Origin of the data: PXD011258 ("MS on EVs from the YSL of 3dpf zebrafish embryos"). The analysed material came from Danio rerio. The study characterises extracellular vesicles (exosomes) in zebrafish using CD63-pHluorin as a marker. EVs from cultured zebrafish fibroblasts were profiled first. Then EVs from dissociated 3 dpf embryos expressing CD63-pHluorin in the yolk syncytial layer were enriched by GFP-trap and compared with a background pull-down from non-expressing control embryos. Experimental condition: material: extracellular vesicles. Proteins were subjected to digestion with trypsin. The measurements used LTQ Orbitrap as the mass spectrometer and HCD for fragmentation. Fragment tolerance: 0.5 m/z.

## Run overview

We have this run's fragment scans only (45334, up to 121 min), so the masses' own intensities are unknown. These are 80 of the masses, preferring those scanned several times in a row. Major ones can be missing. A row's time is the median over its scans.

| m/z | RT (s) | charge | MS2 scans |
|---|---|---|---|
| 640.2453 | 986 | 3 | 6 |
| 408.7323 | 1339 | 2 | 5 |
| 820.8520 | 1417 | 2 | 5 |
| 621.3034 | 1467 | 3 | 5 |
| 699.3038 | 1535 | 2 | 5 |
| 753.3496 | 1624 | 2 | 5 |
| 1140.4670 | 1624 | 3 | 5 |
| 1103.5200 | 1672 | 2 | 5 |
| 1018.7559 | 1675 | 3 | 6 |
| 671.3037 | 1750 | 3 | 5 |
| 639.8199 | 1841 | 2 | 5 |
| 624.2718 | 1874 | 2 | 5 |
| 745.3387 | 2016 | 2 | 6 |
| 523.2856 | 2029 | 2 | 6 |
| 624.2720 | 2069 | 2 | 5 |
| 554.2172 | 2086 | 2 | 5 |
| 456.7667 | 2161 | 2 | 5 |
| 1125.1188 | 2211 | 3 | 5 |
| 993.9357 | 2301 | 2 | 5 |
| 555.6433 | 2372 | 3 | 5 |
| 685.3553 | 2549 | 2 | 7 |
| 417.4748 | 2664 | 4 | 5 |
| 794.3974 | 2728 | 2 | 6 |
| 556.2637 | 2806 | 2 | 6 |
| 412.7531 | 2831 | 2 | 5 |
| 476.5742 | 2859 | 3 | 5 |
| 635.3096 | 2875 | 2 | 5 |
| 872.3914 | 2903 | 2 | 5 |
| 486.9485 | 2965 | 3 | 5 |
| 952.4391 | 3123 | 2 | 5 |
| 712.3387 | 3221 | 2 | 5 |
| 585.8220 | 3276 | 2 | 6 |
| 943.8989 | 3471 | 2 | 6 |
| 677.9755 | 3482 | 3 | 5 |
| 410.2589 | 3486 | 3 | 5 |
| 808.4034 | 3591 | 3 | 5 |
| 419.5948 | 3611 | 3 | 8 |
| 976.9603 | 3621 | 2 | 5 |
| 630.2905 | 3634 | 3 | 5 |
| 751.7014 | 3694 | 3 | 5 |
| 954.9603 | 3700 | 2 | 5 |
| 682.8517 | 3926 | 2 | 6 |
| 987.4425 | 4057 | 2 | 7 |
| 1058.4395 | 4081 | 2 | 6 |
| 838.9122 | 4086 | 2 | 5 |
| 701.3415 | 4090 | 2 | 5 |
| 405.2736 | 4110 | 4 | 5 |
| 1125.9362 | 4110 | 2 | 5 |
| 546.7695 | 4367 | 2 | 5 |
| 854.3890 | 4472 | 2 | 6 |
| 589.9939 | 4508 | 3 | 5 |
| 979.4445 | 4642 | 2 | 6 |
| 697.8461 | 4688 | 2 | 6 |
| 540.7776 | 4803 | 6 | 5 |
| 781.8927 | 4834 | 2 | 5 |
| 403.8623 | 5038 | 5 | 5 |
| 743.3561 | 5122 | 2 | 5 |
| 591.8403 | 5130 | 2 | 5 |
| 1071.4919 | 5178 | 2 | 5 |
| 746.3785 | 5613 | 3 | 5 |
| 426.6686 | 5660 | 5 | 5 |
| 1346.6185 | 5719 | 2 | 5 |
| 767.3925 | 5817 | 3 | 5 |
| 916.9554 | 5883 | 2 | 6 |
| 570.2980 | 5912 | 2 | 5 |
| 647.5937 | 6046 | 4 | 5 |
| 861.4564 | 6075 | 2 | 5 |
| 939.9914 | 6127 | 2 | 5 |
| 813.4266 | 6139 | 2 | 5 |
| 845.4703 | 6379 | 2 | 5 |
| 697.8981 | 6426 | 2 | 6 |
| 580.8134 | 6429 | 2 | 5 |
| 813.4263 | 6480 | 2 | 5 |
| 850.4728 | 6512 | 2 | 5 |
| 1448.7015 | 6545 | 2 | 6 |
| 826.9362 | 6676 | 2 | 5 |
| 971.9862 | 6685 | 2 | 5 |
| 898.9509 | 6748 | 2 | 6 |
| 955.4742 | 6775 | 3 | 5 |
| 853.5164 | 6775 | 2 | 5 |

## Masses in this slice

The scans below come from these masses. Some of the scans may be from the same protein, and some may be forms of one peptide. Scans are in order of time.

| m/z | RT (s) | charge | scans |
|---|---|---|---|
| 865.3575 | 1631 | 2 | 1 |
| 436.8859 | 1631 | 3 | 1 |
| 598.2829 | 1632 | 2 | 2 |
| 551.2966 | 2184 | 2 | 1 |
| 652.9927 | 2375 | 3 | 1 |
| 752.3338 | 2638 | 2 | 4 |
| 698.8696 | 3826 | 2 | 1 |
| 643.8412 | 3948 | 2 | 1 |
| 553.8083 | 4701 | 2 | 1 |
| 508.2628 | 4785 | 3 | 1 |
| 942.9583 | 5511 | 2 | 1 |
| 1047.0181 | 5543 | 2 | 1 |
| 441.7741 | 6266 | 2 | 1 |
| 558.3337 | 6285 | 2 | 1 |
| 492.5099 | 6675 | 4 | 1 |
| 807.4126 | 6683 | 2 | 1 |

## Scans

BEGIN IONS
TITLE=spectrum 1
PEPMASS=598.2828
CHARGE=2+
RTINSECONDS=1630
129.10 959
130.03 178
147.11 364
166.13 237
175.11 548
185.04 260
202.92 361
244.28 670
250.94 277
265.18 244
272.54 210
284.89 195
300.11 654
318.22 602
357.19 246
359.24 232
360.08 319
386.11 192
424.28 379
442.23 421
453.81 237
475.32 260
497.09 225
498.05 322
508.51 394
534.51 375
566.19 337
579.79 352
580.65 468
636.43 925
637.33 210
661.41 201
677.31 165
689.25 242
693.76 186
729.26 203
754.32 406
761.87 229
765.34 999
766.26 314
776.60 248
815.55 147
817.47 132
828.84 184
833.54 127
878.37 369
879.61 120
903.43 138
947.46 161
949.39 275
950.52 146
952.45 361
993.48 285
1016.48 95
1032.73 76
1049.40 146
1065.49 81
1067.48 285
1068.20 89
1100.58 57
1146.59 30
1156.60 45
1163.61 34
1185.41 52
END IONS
Fragment assignments: y1+ at 147.11 | y2+ at 244.28 | y4+ at 442.23 | y6+ at 636.43 | y7+ at 765.34 | y8+ at 878.37 | y9+ at 993.48 | b2+ at 202.92 | b3+ at 318.22 | b7+ at 754.32 | b9+ at 952.45 | b10+ at 1049.40 | y1-H2O+ at 129.10 | b2-H2O+ at 185.04 | b3-H2O+ at 300.11 | a2+ at 175.11 | y6+ isotope at 637.33 | y7+ isotope at 766.26
Suggested sequence: DSDLEGHPTPK
Est. probability: 99%
From: transketolase (tktb, Q6PHI8)

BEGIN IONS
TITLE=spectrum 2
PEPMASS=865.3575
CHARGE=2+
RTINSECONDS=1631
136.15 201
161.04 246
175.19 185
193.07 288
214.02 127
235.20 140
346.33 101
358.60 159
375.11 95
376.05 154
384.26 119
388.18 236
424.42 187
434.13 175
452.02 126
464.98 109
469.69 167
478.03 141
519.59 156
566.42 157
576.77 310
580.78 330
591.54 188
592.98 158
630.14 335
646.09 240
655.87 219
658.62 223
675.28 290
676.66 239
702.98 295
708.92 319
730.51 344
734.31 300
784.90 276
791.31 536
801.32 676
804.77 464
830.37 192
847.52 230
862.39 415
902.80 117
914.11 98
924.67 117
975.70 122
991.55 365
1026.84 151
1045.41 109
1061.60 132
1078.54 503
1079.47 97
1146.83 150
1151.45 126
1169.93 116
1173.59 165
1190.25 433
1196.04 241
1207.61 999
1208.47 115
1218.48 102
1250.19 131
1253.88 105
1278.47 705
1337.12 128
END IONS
Fragment assignments: y7+ at 734.31 | y8+ at 791.31 | y9+ at 862.39 | y10+ at 991.55 | y11+ at 1078.54 | y12+ at 1207.61 | y13+ at 1278.47 | b5+ at 452.02 | b3-H2O+ at 214.02 | b5-H2O+ at 434.13 | y1+ or b2+ at 175.19 | immonium Y at 136.15 | y11+ isotope at 1079.47 | y12+ isotope at 1208.47
Suggested sequence: SSGGYAESEAGEGGAMNR
Est. probability: 90%
From: Sorting nexin (snx9b, A0A8M9PBT0)

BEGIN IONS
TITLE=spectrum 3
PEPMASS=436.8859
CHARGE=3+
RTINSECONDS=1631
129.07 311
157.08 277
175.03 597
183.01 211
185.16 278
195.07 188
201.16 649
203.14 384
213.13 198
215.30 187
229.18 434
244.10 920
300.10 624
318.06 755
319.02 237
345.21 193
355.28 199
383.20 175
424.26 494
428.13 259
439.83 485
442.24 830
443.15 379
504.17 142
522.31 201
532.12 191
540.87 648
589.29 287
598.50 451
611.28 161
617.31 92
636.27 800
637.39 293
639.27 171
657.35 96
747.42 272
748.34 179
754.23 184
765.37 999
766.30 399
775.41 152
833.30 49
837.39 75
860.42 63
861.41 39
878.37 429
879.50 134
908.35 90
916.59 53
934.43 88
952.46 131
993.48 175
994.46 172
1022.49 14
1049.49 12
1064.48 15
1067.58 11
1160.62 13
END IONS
Against scan 1, the neutral mass is about 113.08 Da heavier. Shared peaks include scan 1's y2+, y4+, y6+, y7+, y8+ and y9+.
Fragment assignments: y2+ at 244.10 | y3+ at 345.21 | y4+ at 442.24 | y6+ at 636.27 | y7+ at 765.37 | y7++ at 383.20 | y8+ at 878.37 | y8++ at 439.83 | y9+ at 993.48 | y10++ at 540.87 | y11++ at 598.50 | b2+ at 229.18 | y1-H2O+ at 129.07 | y4-H2O+ at 424.26 | y8-H2O+ at 860.42 | y11-H2O++ at 589.29 | a2+ at 201.16 | y6+ isotope at 637.39 | y7+ isotope at 766.30 | y8+ isotope at 879.50
Suggested sequence: IDSDLEGHPTPK
Est. probability: 99%
From: transketolase (tktb, Q6PHI8)

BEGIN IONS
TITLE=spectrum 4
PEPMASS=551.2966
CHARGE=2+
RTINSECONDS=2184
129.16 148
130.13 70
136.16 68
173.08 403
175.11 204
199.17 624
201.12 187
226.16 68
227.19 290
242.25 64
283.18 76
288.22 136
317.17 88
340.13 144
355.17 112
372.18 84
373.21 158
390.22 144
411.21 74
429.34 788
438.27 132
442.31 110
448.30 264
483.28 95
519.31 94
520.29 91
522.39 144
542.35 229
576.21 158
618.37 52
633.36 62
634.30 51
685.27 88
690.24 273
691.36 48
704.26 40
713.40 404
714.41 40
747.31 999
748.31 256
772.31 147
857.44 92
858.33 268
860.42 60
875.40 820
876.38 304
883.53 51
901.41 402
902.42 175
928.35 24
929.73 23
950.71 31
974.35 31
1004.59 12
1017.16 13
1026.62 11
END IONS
Fragment assignments: y1+ at 175.11 | y2+ at 288.22 | y3+ at 448.30 | y4+ at 519.31 | y5+ at 576.21 | y6+ at 633.36 | y6++ at 317.17 | y7+ at 690.24 | y8+ at 747.31 | y9+ at 875.40 | y9++ at 438.27 | b2+ at 227.19 | b3+ at 355.17 | y9-H2O+ at 857.44 | y9-NH3+ at 858.33 | a2+ at 199.17 | precursor-H2O++ at 542.35 | y7+ isotope at 691.36 | y8+ isotope at 748.31 | y9+ isotope at 876.38
Suggested sequence: LIQGGGGAC[Carbamidomethyl]LR
Est. probability: 99%
From: Uncharacterized protein LOC570656 precursor (adam9b, A9JSX7)

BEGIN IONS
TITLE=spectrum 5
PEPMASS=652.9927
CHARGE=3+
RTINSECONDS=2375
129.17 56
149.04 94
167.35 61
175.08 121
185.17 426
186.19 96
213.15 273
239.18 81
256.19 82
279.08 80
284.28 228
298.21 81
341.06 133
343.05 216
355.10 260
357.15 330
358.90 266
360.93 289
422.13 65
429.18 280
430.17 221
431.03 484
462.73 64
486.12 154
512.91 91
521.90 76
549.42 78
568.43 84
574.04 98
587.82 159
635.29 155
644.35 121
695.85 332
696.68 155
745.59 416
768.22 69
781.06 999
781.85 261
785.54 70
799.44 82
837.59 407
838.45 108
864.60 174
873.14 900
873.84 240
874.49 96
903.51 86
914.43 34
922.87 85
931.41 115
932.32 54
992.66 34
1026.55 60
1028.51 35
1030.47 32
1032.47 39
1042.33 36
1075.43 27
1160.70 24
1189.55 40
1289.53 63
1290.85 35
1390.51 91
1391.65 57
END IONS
Fragment assignments: y1+ at 175.08 | y4+ at 486.12 | y8+ at 931.41 | y10++ at 587.82 | y11+ at 1289.53 | y12+ at 1390.51 | y12++ at 695.85 | y13++ at 745.59 | y14++ at 781.06 | y15++ at 837.59 | y16++ at 873.14 | y17++ at 922.87 | b2+ at 213.15 | b10+ at 1026.55 | b12++ at 635.29 | y7-NH3+ at 799.44 | y8-NH3+ at 914.43 | b6-H2O+ at 549.42 | a2+ at 185.17 | a3+ at 256.19 | b3+ or b6++ at 284.28 | y8+ isotope at 932.32 | y12+ isotope at 1391.65
Suggested sequence: LVAIAVTDDKDQSDHSSR
Est. probability: 99%
From: Protein disulfide-isomerase TMX3 isoform X2 (tmx3b, A0AC58IQI6)

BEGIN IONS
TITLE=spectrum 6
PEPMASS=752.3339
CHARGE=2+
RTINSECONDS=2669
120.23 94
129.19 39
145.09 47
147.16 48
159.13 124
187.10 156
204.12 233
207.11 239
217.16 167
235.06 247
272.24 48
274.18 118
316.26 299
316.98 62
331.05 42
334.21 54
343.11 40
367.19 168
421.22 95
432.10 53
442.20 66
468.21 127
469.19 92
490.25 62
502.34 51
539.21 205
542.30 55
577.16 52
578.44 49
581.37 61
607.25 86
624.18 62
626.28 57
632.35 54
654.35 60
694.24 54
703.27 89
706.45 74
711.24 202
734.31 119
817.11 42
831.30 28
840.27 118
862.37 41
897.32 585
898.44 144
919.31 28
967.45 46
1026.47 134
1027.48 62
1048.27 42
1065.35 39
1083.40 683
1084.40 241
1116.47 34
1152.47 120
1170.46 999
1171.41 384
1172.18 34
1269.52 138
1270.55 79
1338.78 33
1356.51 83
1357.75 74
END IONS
Fragment assignments: y1+ at 147.16 | y2+ at 204.12 | y3+ at 367.19 | y4+ at 468.21 | y5+ at 539.21 | y6+ at 654.35 | y7+ at 711.24 | y8+ at 840.27 | y9+ at 897.32 | y10+ at 1026.47 | y11+ at 1083.40 | y11++ at 542.30 | y12+ at 1170.46 | y13+ at 1269.52 | y14+ at 1356.51 | b2+ at 235.06 | b3+ at 334.21 | b4+ at 421.22 | b6+ at 607.25 | y1-H2O+ at 129.19 | y2-NH3+ at 187.10 | y7-NH3+ at 694.24 | y11-H2O+ at 1065.35 | y12-H2O+ at 1152.47 | y13-H2O++ at 626.28 | b2-H2O+ at 217.16 | b3-H2O+ at 316.26 | a2+ at 207.11 | y9+ isotope at 898.44 | y10+ isotope at 1027.48 | y11+ isotope at 1084.40 | y12+ isotope at 1171.41 | y13+ isotope at 1270.55
Suggested sequence: FSVSGEGEGDATYGK
Est. probability: 99%
From: Green fluorescent protein (GFP, P42212, Aequorea victoria)

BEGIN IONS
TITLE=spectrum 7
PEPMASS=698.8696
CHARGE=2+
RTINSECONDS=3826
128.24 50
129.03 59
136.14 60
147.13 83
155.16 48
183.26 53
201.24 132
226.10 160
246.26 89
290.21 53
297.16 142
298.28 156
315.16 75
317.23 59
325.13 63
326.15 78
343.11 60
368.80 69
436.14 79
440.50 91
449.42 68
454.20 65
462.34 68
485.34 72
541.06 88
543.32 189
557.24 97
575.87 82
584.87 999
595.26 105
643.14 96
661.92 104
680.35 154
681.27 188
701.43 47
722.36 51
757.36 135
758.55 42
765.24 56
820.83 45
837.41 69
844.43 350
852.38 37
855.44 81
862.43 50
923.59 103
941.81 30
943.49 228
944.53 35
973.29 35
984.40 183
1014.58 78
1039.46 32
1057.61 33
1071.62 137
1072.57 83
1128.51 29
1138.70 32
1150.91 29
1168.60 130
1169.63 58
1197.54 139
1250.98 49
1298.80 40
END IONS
Fragment assignments: y1+ at 147.13 | y2+ at 246.26 | y3+ at 317.23 | y5+ at 543.32 | y7+ at 757.36 | y8+ at 844.43 | y9+ at 943.49 | y10+ at 1014.58 | y11+ at 1071.62 | y12+ at 1168.60 | y12++ at 584.87 | b3+ at 326.15 | b5+ at 454.20 | y1-H2O+ at 129.03 | y12-H2O++ at 575.87 | b5-H2O+ at 436.14 | b9-NH3+ at 837.41 | a2+ at 201.24 | a3+ at 298.28 | y7+ isotope at 758.55 | y9+ isotope at 944.53 | y11+ isotope at 1072.57 | y12+ isotope at 1169.63
Suggested sequence: LDPGAVSDVPEAVK
Est. probability: 99%
From: Phosphatidylinositol 4-kinase alpha (pi4kaa, A0A8M3AWF4)

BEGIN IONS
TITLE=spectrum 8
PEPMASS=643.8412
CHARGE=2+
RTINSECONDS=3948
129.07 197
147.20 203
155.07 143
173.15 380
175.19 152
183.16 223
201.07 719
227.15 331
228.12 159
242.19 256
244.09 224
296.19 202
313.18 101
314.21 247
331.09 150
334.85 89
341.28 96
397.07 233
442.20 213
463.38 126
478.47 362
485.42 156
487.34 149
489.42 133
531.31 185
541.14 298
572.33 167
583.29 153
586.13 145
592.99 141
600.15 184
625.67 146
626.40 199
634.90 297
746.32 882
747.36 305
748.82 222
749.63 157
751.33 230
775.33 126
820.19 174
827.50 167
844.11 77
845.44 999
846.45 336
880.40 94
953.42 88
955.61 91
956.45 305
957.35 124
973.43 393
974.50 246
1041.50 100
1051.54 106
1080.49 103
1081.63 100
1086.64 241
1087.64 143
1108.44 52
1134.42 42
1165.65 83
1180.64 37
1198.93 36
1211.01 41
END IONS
Fragment assignments: y1+ at 147.20 | y3+ at 397.07 | y5+ at 583.29 | y6+ at 746.32 | y7+ at 845.44 | y8+ at 973.43 | y8++ at 487.34 | y9+ at 1086.64 | b2+ at 201.07 | b3+ at 314.21 | b4+ at 442.20 | b5+ at 541.14 | b7+ at 775.33 | y1-H2O+ at 129.07 | y2-H2O+ at 242.19 | y7-H2O+ at 827.50 | y8-NH3+ at 956.45 | y8-H2O++ at 478.47 | b2-H2O+ at 183.16 | b3-H2O+ at 296.19 | a2+ at 173.15 | precursor-H2O++ at 634.90 | y6+ isotope at 747.36 | y7+ isotope at 846.45 | y8-NH3+ isotope at 957.35 | y8+ isotope at 974.50 | y9+ isotope at 1087.64
Suggested sequence: [Acetyl]-SALQVYADHLK
Est. probability: 85%
From: Apolipoprotein A-Ib (apoa1b, A0A0R4IKF0)

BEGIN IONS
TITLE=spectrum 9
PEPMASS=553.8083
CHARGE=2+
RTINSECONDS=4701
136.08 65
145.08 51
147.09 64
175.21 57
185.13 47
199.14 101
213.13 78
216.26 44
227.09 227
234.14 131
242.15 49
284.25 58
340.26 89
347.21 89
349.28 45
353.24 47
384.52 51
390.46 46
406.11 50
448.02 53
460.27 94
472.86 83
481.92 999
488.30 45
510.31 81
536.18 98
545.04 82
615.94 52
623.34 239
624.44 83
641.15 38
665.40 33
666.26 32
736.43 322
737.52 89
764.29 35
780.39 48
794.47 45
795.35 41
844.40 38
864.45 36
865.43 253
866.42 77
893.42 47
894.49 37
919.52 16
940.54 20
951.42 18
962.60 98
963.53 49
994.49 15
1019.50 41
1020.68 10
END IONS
Fragment assignments: y1+ at 147.09 | y2+ at 234.14 | y3+ at 347.21 | y4+ at 460.27 | y5+ at 623.34 | y6+ at 736.43 | y7+ at 865.43 | y8+ at 962.60 | y8++ at 481.92 | y9+ at 1019.50 | y9++ at 510.31 | b2+ at 145.08 | b3+ at 242.15 | y8-H2O++ at 472.86 | b4-H2O+ at 353.24 | precursor-H2O++ at 545.04 | immonium Y at 136.08 | y5+ isotope at 624.44 | y6+ isotope at 737.52 | y7+ isotope at 866.42 | y8+ isotope at 963.53 | y9+ isotope at 1020.68
Suggested sequence: SGPELYLLSK
Est. probability: 99%
From: Sorting nexin (snx9b, A0A8M9PBT0)

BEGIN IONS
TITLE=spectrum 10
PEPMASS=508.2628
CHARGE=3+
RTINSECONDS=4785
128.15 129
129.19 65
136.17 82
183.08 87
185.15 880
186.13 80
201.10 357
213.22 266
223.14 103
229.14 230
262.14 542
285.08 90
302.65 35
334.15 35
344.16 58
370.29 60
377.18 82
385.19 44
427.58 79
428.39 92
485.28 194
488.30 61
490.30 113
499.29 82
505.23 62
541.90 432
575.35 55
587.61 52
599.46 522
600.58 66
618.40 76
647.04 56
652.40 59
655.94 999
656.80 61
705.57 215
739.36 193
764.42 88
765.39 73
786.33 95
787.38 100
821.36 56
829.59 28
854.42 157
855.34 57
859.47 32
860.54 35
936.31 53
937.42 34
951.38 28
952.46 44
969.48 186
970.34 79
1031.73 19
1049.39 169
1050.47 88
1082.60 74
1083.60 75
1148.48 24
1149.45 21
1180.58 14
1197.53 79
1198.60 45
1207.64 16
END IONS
Fragment assignments: y2+ at 262.14 | y3+ at 377.18 | y4+ at 505.23 | y5+ at 652.40 | y6+ at 739.36 | y6++ at 370.29 | y7+ at 854.42 | y8+ at 969.48 | y8++ at 485.28 | y9+ at 1082.60 | y9++ at 541.90 | y10+ at 1197.53 | y10++ at 599.46 | y11++ at 655.94 | y12++ at 705.57 | b2+ at 213.22 | y4-NH3+ at 488.30 | y8-H2O+ at 951.38 | y8-NH3+ at 952.46 | a2+ at 185.15 | y7+ isotope at 855.34 | y8+ isotope at 970.34 | y10+ isotope at 1198.60
Suggested sequence: LVLDLDDSFKDSR
Est. probability: 99%
From: Protein disulfide-isomerase TMX3 isoform X2 (tmx3b, A0AC58IQI6)

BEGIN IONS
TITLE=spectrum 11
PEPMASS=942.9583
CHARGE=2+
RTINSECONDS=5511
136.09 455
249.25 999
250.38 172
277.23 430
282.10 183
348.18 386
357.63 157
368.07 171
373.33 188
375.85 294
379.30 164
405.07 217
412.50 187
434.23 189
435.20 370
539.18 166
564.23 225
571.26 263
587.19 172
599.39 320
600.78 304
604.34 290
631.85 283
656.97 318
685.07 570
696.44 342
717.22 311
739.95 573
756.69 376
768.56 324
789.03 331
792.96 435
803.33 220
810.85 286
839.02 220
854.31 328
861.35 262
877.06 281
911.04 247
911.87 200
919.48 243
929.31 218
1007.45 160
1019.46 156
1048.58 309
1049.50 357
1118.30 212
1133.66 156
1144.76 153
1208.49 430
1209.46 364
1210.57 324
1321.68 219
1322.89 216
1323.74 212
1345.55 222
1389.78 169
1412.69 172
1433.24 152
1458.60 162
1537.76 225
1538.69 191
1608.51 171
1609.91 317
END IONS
Fragment assignments: y4+ at 434.23 | y6+ at 604.34 | y7+ at 717.22 | y9+ at 919.48 | y10+ at 1048.58 | y11+ at 1208.49 | y12+ at 1321.68 | y14+ at 1537.76 | y15+ at 1608.51 | y16++ at 861.35 | b2+ at 277.23 | b3+ at 348.18 | b4+ at 435.20 | b5+ at 564.23 | y6-NH3+ at 587.19 | a2+ at 249.25 | y11+ isotope at 1209.46 | y14+ isotope at 1538.69
Suggested sequence: YIASEIC[Carbamidomethyl]EDSIAVGMVK
Est. probability: 99%
From: DNA (Cytosine-5-)-methyltransferase 3 beta, duplicate a isoform X1 (dnmt3ba, A0AC58G664)

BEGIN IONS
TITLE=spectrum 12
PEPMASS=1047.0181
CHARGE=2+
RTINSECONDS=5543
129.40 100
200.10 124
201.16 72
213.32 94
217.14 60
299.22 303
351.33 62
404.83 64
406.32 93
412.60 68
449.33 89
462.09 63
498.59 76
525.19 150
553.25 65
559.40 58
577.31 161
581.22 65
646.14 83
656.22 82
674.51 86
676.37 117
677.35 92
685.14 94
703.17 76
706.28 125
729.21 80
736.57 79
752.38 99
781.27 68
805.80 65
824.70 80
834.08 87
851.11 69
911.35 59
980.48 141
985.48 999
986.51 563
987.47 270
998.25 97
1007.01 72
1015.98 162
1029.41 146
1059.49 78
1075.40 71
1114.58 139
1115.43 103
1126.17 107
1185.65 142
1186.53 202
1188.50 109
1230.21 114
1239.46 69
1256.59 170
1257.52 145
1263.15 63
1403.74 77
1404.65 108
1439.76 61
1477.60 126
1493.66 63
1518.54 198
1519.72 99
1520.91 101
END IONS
Fragment assignments: y9+ at 985.48 | y10+ at 1114.58 | y11+ at 1185.65 | y12+ at 1256.59 | y13+ at 1403.74 | b2+ at 200.10 | b3+ at 299.22 | b11-NH3+ at 1188.50 | y9+ isotope at 986.51 | y10+ isotope at 1115.43 | y12+ isotope at 1257.52
Suggested sequence: AQVLYDFAAEPGNNELSVR
Est. probability: 99%
From: Sorting nexin (snx9b, A0A8M9PBT0)

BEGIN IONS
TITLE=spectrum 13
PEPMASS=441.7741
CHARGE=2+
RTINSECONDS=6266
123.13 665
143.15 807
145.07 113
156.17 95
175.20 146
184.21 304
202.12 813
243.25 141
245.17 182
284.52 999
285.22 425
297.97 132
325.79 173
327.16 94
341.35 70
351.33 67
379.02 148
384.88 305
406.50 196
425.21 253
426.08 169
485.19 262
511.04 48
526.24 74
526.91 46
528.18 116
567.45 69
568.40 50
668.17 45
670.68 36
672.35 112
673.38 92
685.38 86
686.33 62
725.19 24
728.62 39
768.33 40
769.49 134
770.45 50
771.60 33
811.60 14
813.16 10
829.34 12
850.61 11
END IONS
Fragment assignments: y1+ at 175.20 | y6+ at 672.35 | y7+ at 769.49 | b3+ at 297.97 | y7+ isotope at 770.45
Suggested sequence: LPSSIPLR
Est. probability: 65%
Lower-ranked matches: LTTGLLHK (prob. 5%)
From: Protocadherin 18a (pcdh18a, F1QRP2), if the peptide is right

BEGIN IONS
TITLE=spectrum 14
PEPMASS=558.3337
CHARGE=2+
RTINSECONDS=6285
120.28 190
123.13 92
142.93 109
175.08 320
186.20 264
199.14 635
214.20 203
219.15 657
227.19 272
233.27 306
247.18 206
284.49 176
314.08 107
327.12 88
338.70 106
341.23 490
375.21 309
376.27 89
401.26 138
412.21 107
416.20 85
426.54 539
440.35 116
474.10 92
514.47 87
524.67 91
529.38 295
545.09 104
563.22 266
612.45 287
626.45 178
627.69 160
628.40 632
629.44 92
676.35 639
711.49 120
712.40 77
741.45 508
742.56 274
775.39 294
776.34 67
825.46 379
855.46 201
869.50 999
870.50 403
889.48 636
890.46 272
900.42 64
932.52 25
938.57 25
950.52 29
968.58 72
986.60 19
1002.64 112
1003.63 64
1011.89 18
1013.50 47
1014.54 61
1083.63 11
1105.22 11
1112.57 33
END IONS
Fragment assignments: y1+ at 175.08 | y3+ at 416.20 | y4+ at 563.22 | y5+ at 676.35 | y5++ at 338.70 | y6+ at 775.39 | y7+ at 889.48 | y8+ at 1002.64 | b2+ at 227.19 | b3+ at 341.23 | b4+ at 440.35 | a2+ at 199.14 | y6+ isotope at 776.34 | y7+ isotope at 890.46 | y8+ isotope at 1003.63
Suggested sequence: LLNVLM[Oxidation]QLR
Est. probability: 99%
From: SWI/SNF-related matrix-associated actin-dependent regulator of chromatin subfamily A member 5 (smarca5, B8A552)

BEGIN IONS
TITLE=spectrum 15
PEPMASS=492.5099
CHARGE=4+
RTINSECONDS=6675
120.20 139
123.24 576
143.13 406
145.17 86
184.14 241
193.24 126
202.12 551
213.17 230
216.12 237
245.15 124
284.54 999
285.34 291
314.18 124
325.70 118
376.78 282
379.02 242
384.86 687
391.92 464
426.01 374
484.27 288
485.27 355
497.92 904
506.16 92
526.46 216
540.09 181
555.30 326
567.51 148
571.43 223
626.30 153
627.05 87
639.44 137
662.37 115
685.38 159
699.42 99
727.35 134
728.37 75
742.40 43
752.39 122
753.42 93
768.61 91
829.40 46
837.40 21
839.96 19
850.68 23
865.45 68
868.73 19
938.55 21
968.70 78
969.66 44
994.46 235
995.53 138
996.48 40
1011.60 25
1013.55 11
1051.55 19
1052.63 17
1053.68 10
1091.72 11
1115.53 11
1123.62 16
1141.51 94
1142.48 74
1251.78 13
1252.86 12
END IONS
Fragment assignments: y2+ at 213.17 | y3+ at 314.18 | y5+ at 484.27 | y6+ at 555.30 | y7+ at 626.30 | y8+ at 727.35 | b4+ at 540.09 | b5+ at 639.44 | b6+ at 752.39 | b6++ at 376.78 | b7+ at 865.45 | b8+ at 994.46 | b8++ at 497.92 | b9+ at 1141.51 | b9++ at 571.43 | b13++ at 742.40 | b11-H2O++ at 662.37 | a7+ at 837.40 | immonium F at 120.20 | y8+ isotope at 728.37 | b8+ isotope at 995.53 | b9+ isotope at 1142.48
Suggested sequence: RDHMVLLEFVTAAGITHG
Est. probability: 99%
From: Green fluorescent protein (GFP, P42212, Aequorea victoria)

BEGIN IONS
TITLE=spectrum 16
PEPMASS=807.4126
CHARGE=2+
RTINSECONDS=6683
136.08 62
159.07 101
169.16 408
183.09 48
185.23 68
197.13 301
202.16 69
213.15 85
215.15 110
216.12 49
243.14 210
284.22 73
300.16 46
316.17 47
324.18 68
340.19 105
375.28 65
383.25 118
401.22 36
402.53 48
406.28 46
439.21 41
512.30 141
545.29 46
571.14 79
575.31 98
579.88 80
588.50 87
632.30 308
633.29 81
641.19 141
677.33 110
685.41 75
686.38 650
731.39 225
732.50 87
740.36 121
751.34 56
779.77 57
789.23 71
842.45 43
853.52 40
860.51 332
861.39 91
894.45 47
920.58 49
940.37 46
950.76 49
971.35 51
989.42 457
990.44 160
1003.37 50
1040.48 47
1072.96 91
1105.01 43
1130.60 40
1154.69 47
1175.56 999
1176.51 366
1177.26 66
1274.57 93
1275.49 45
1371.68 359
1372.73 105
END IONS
Fragment assignments: y3+ at 375.28 | y5+ at 575.31 | y6+ at 632.30 | y7+ at 731.39 | y8+ at 860.51 | y9+ at 989.42 | y10+ at 1175.56 | y10++ at 588.50 | y11+ at 1274.57 | y12+ at 1371.68 | y12++ at 686.38 | b2+ at 243.14 | b3+ at 340.19 | b4+ at 439.21 | y8-H2O+ at 842.45 | y12-H2O++ at 677.33 | a2+ at 215.15 | immonium W at 159.07 | y6+ isotope at 633.29 | y7+ isotope at 732.50 | y8+ isotope at 861.39 | y9+ isotope at 990.44 | y10+ isotope at 1176.51 | y11+ isotope at 1275.49 | y12+ isotope at 1372.73
Suggested sequence: LEPVWEEVGAELSR
Est. probability: 99%
From: Protein disulfide-isomerase TMX3 isoform X2 (tmx3b, A0AC58IQI6)

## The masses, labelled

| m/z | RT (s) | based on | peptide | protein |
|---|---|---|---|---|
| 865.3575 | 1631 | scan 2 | SSGGYAESEAGEGGAMNR | snx9b |
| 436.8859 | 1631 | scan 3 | IDSDLEGHPTPK | tktb |
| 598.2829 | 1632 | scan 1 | DSDLEGHPTPK | tktb |
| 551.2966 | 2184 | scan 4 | LIQGGGGAC[Carbamidomethyl]LR | adam9b |
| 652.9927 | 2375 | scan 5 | LVAIAVTDDKDQSDHSSR | tmx3b |
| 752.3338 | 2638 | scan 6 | FSVSGEGEGDATYGK | GFP |
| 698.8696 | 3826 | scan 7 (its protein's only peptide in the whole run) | LDPGAVSDVPEAVK | pi4kaa (rests on one peptide) |
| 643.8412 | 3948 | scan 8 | [Acetyl]-SALQVYADHLK | apoa1b |
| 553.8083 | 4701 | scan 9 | SGPELYLLSK | snx9b |
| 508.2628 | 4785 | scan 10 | LVLDLDDSFKDSR | tmx3b |
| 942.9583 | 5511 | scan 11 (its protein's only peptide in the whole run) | YIASEIC[Carbamidomethyl]EDSIAVGMVK | dnmt3ba (rests on one peptide) |
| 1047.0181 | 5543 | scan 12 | AQVLYDFAAEPGNNELSVR | snx9b |
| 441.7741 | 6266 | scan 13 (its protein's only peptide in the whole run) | LPSSIPLR (uncertain) | pcdh18a, if the peptide is right (rests on one peptide) |
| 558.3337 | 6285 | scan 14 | LLNVLM[Oxidation]QLR | smarca5 |
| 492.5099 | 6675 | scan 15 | RDHMVLLEFVTAAGITHG | GFP |
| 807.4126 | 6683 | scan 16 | LEPVWEEVGAELSR | tmx3b |

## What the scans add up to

- Scans 1 and 3: 2 peptides of transketolase (tktb, Q6PHI8). These scans cover residues 102-113 of its 625 residues.
- Scans 2, 9 and 12: 3 peptides of Sorting nexin (snx9b, A0A8M9PBT0). These scans cover residues 5-23, 201-218 and 239-248 of its 620 residues.
- Scans 5, 10 and 16: 3 peptides of Protein disulfide-isomerase TMX3 isoform X2 (tmx3b, A0AC58IQI6). These scans cover residues 20-32, 52-65 and 241-258 of its 486 residues.
- Scans 6 and 15: 2 peptides of Green fluorescent protein (GFP, P42212, Aequorea victoria). These scans cover residues 27-41 and 215-232 of its 238 residues.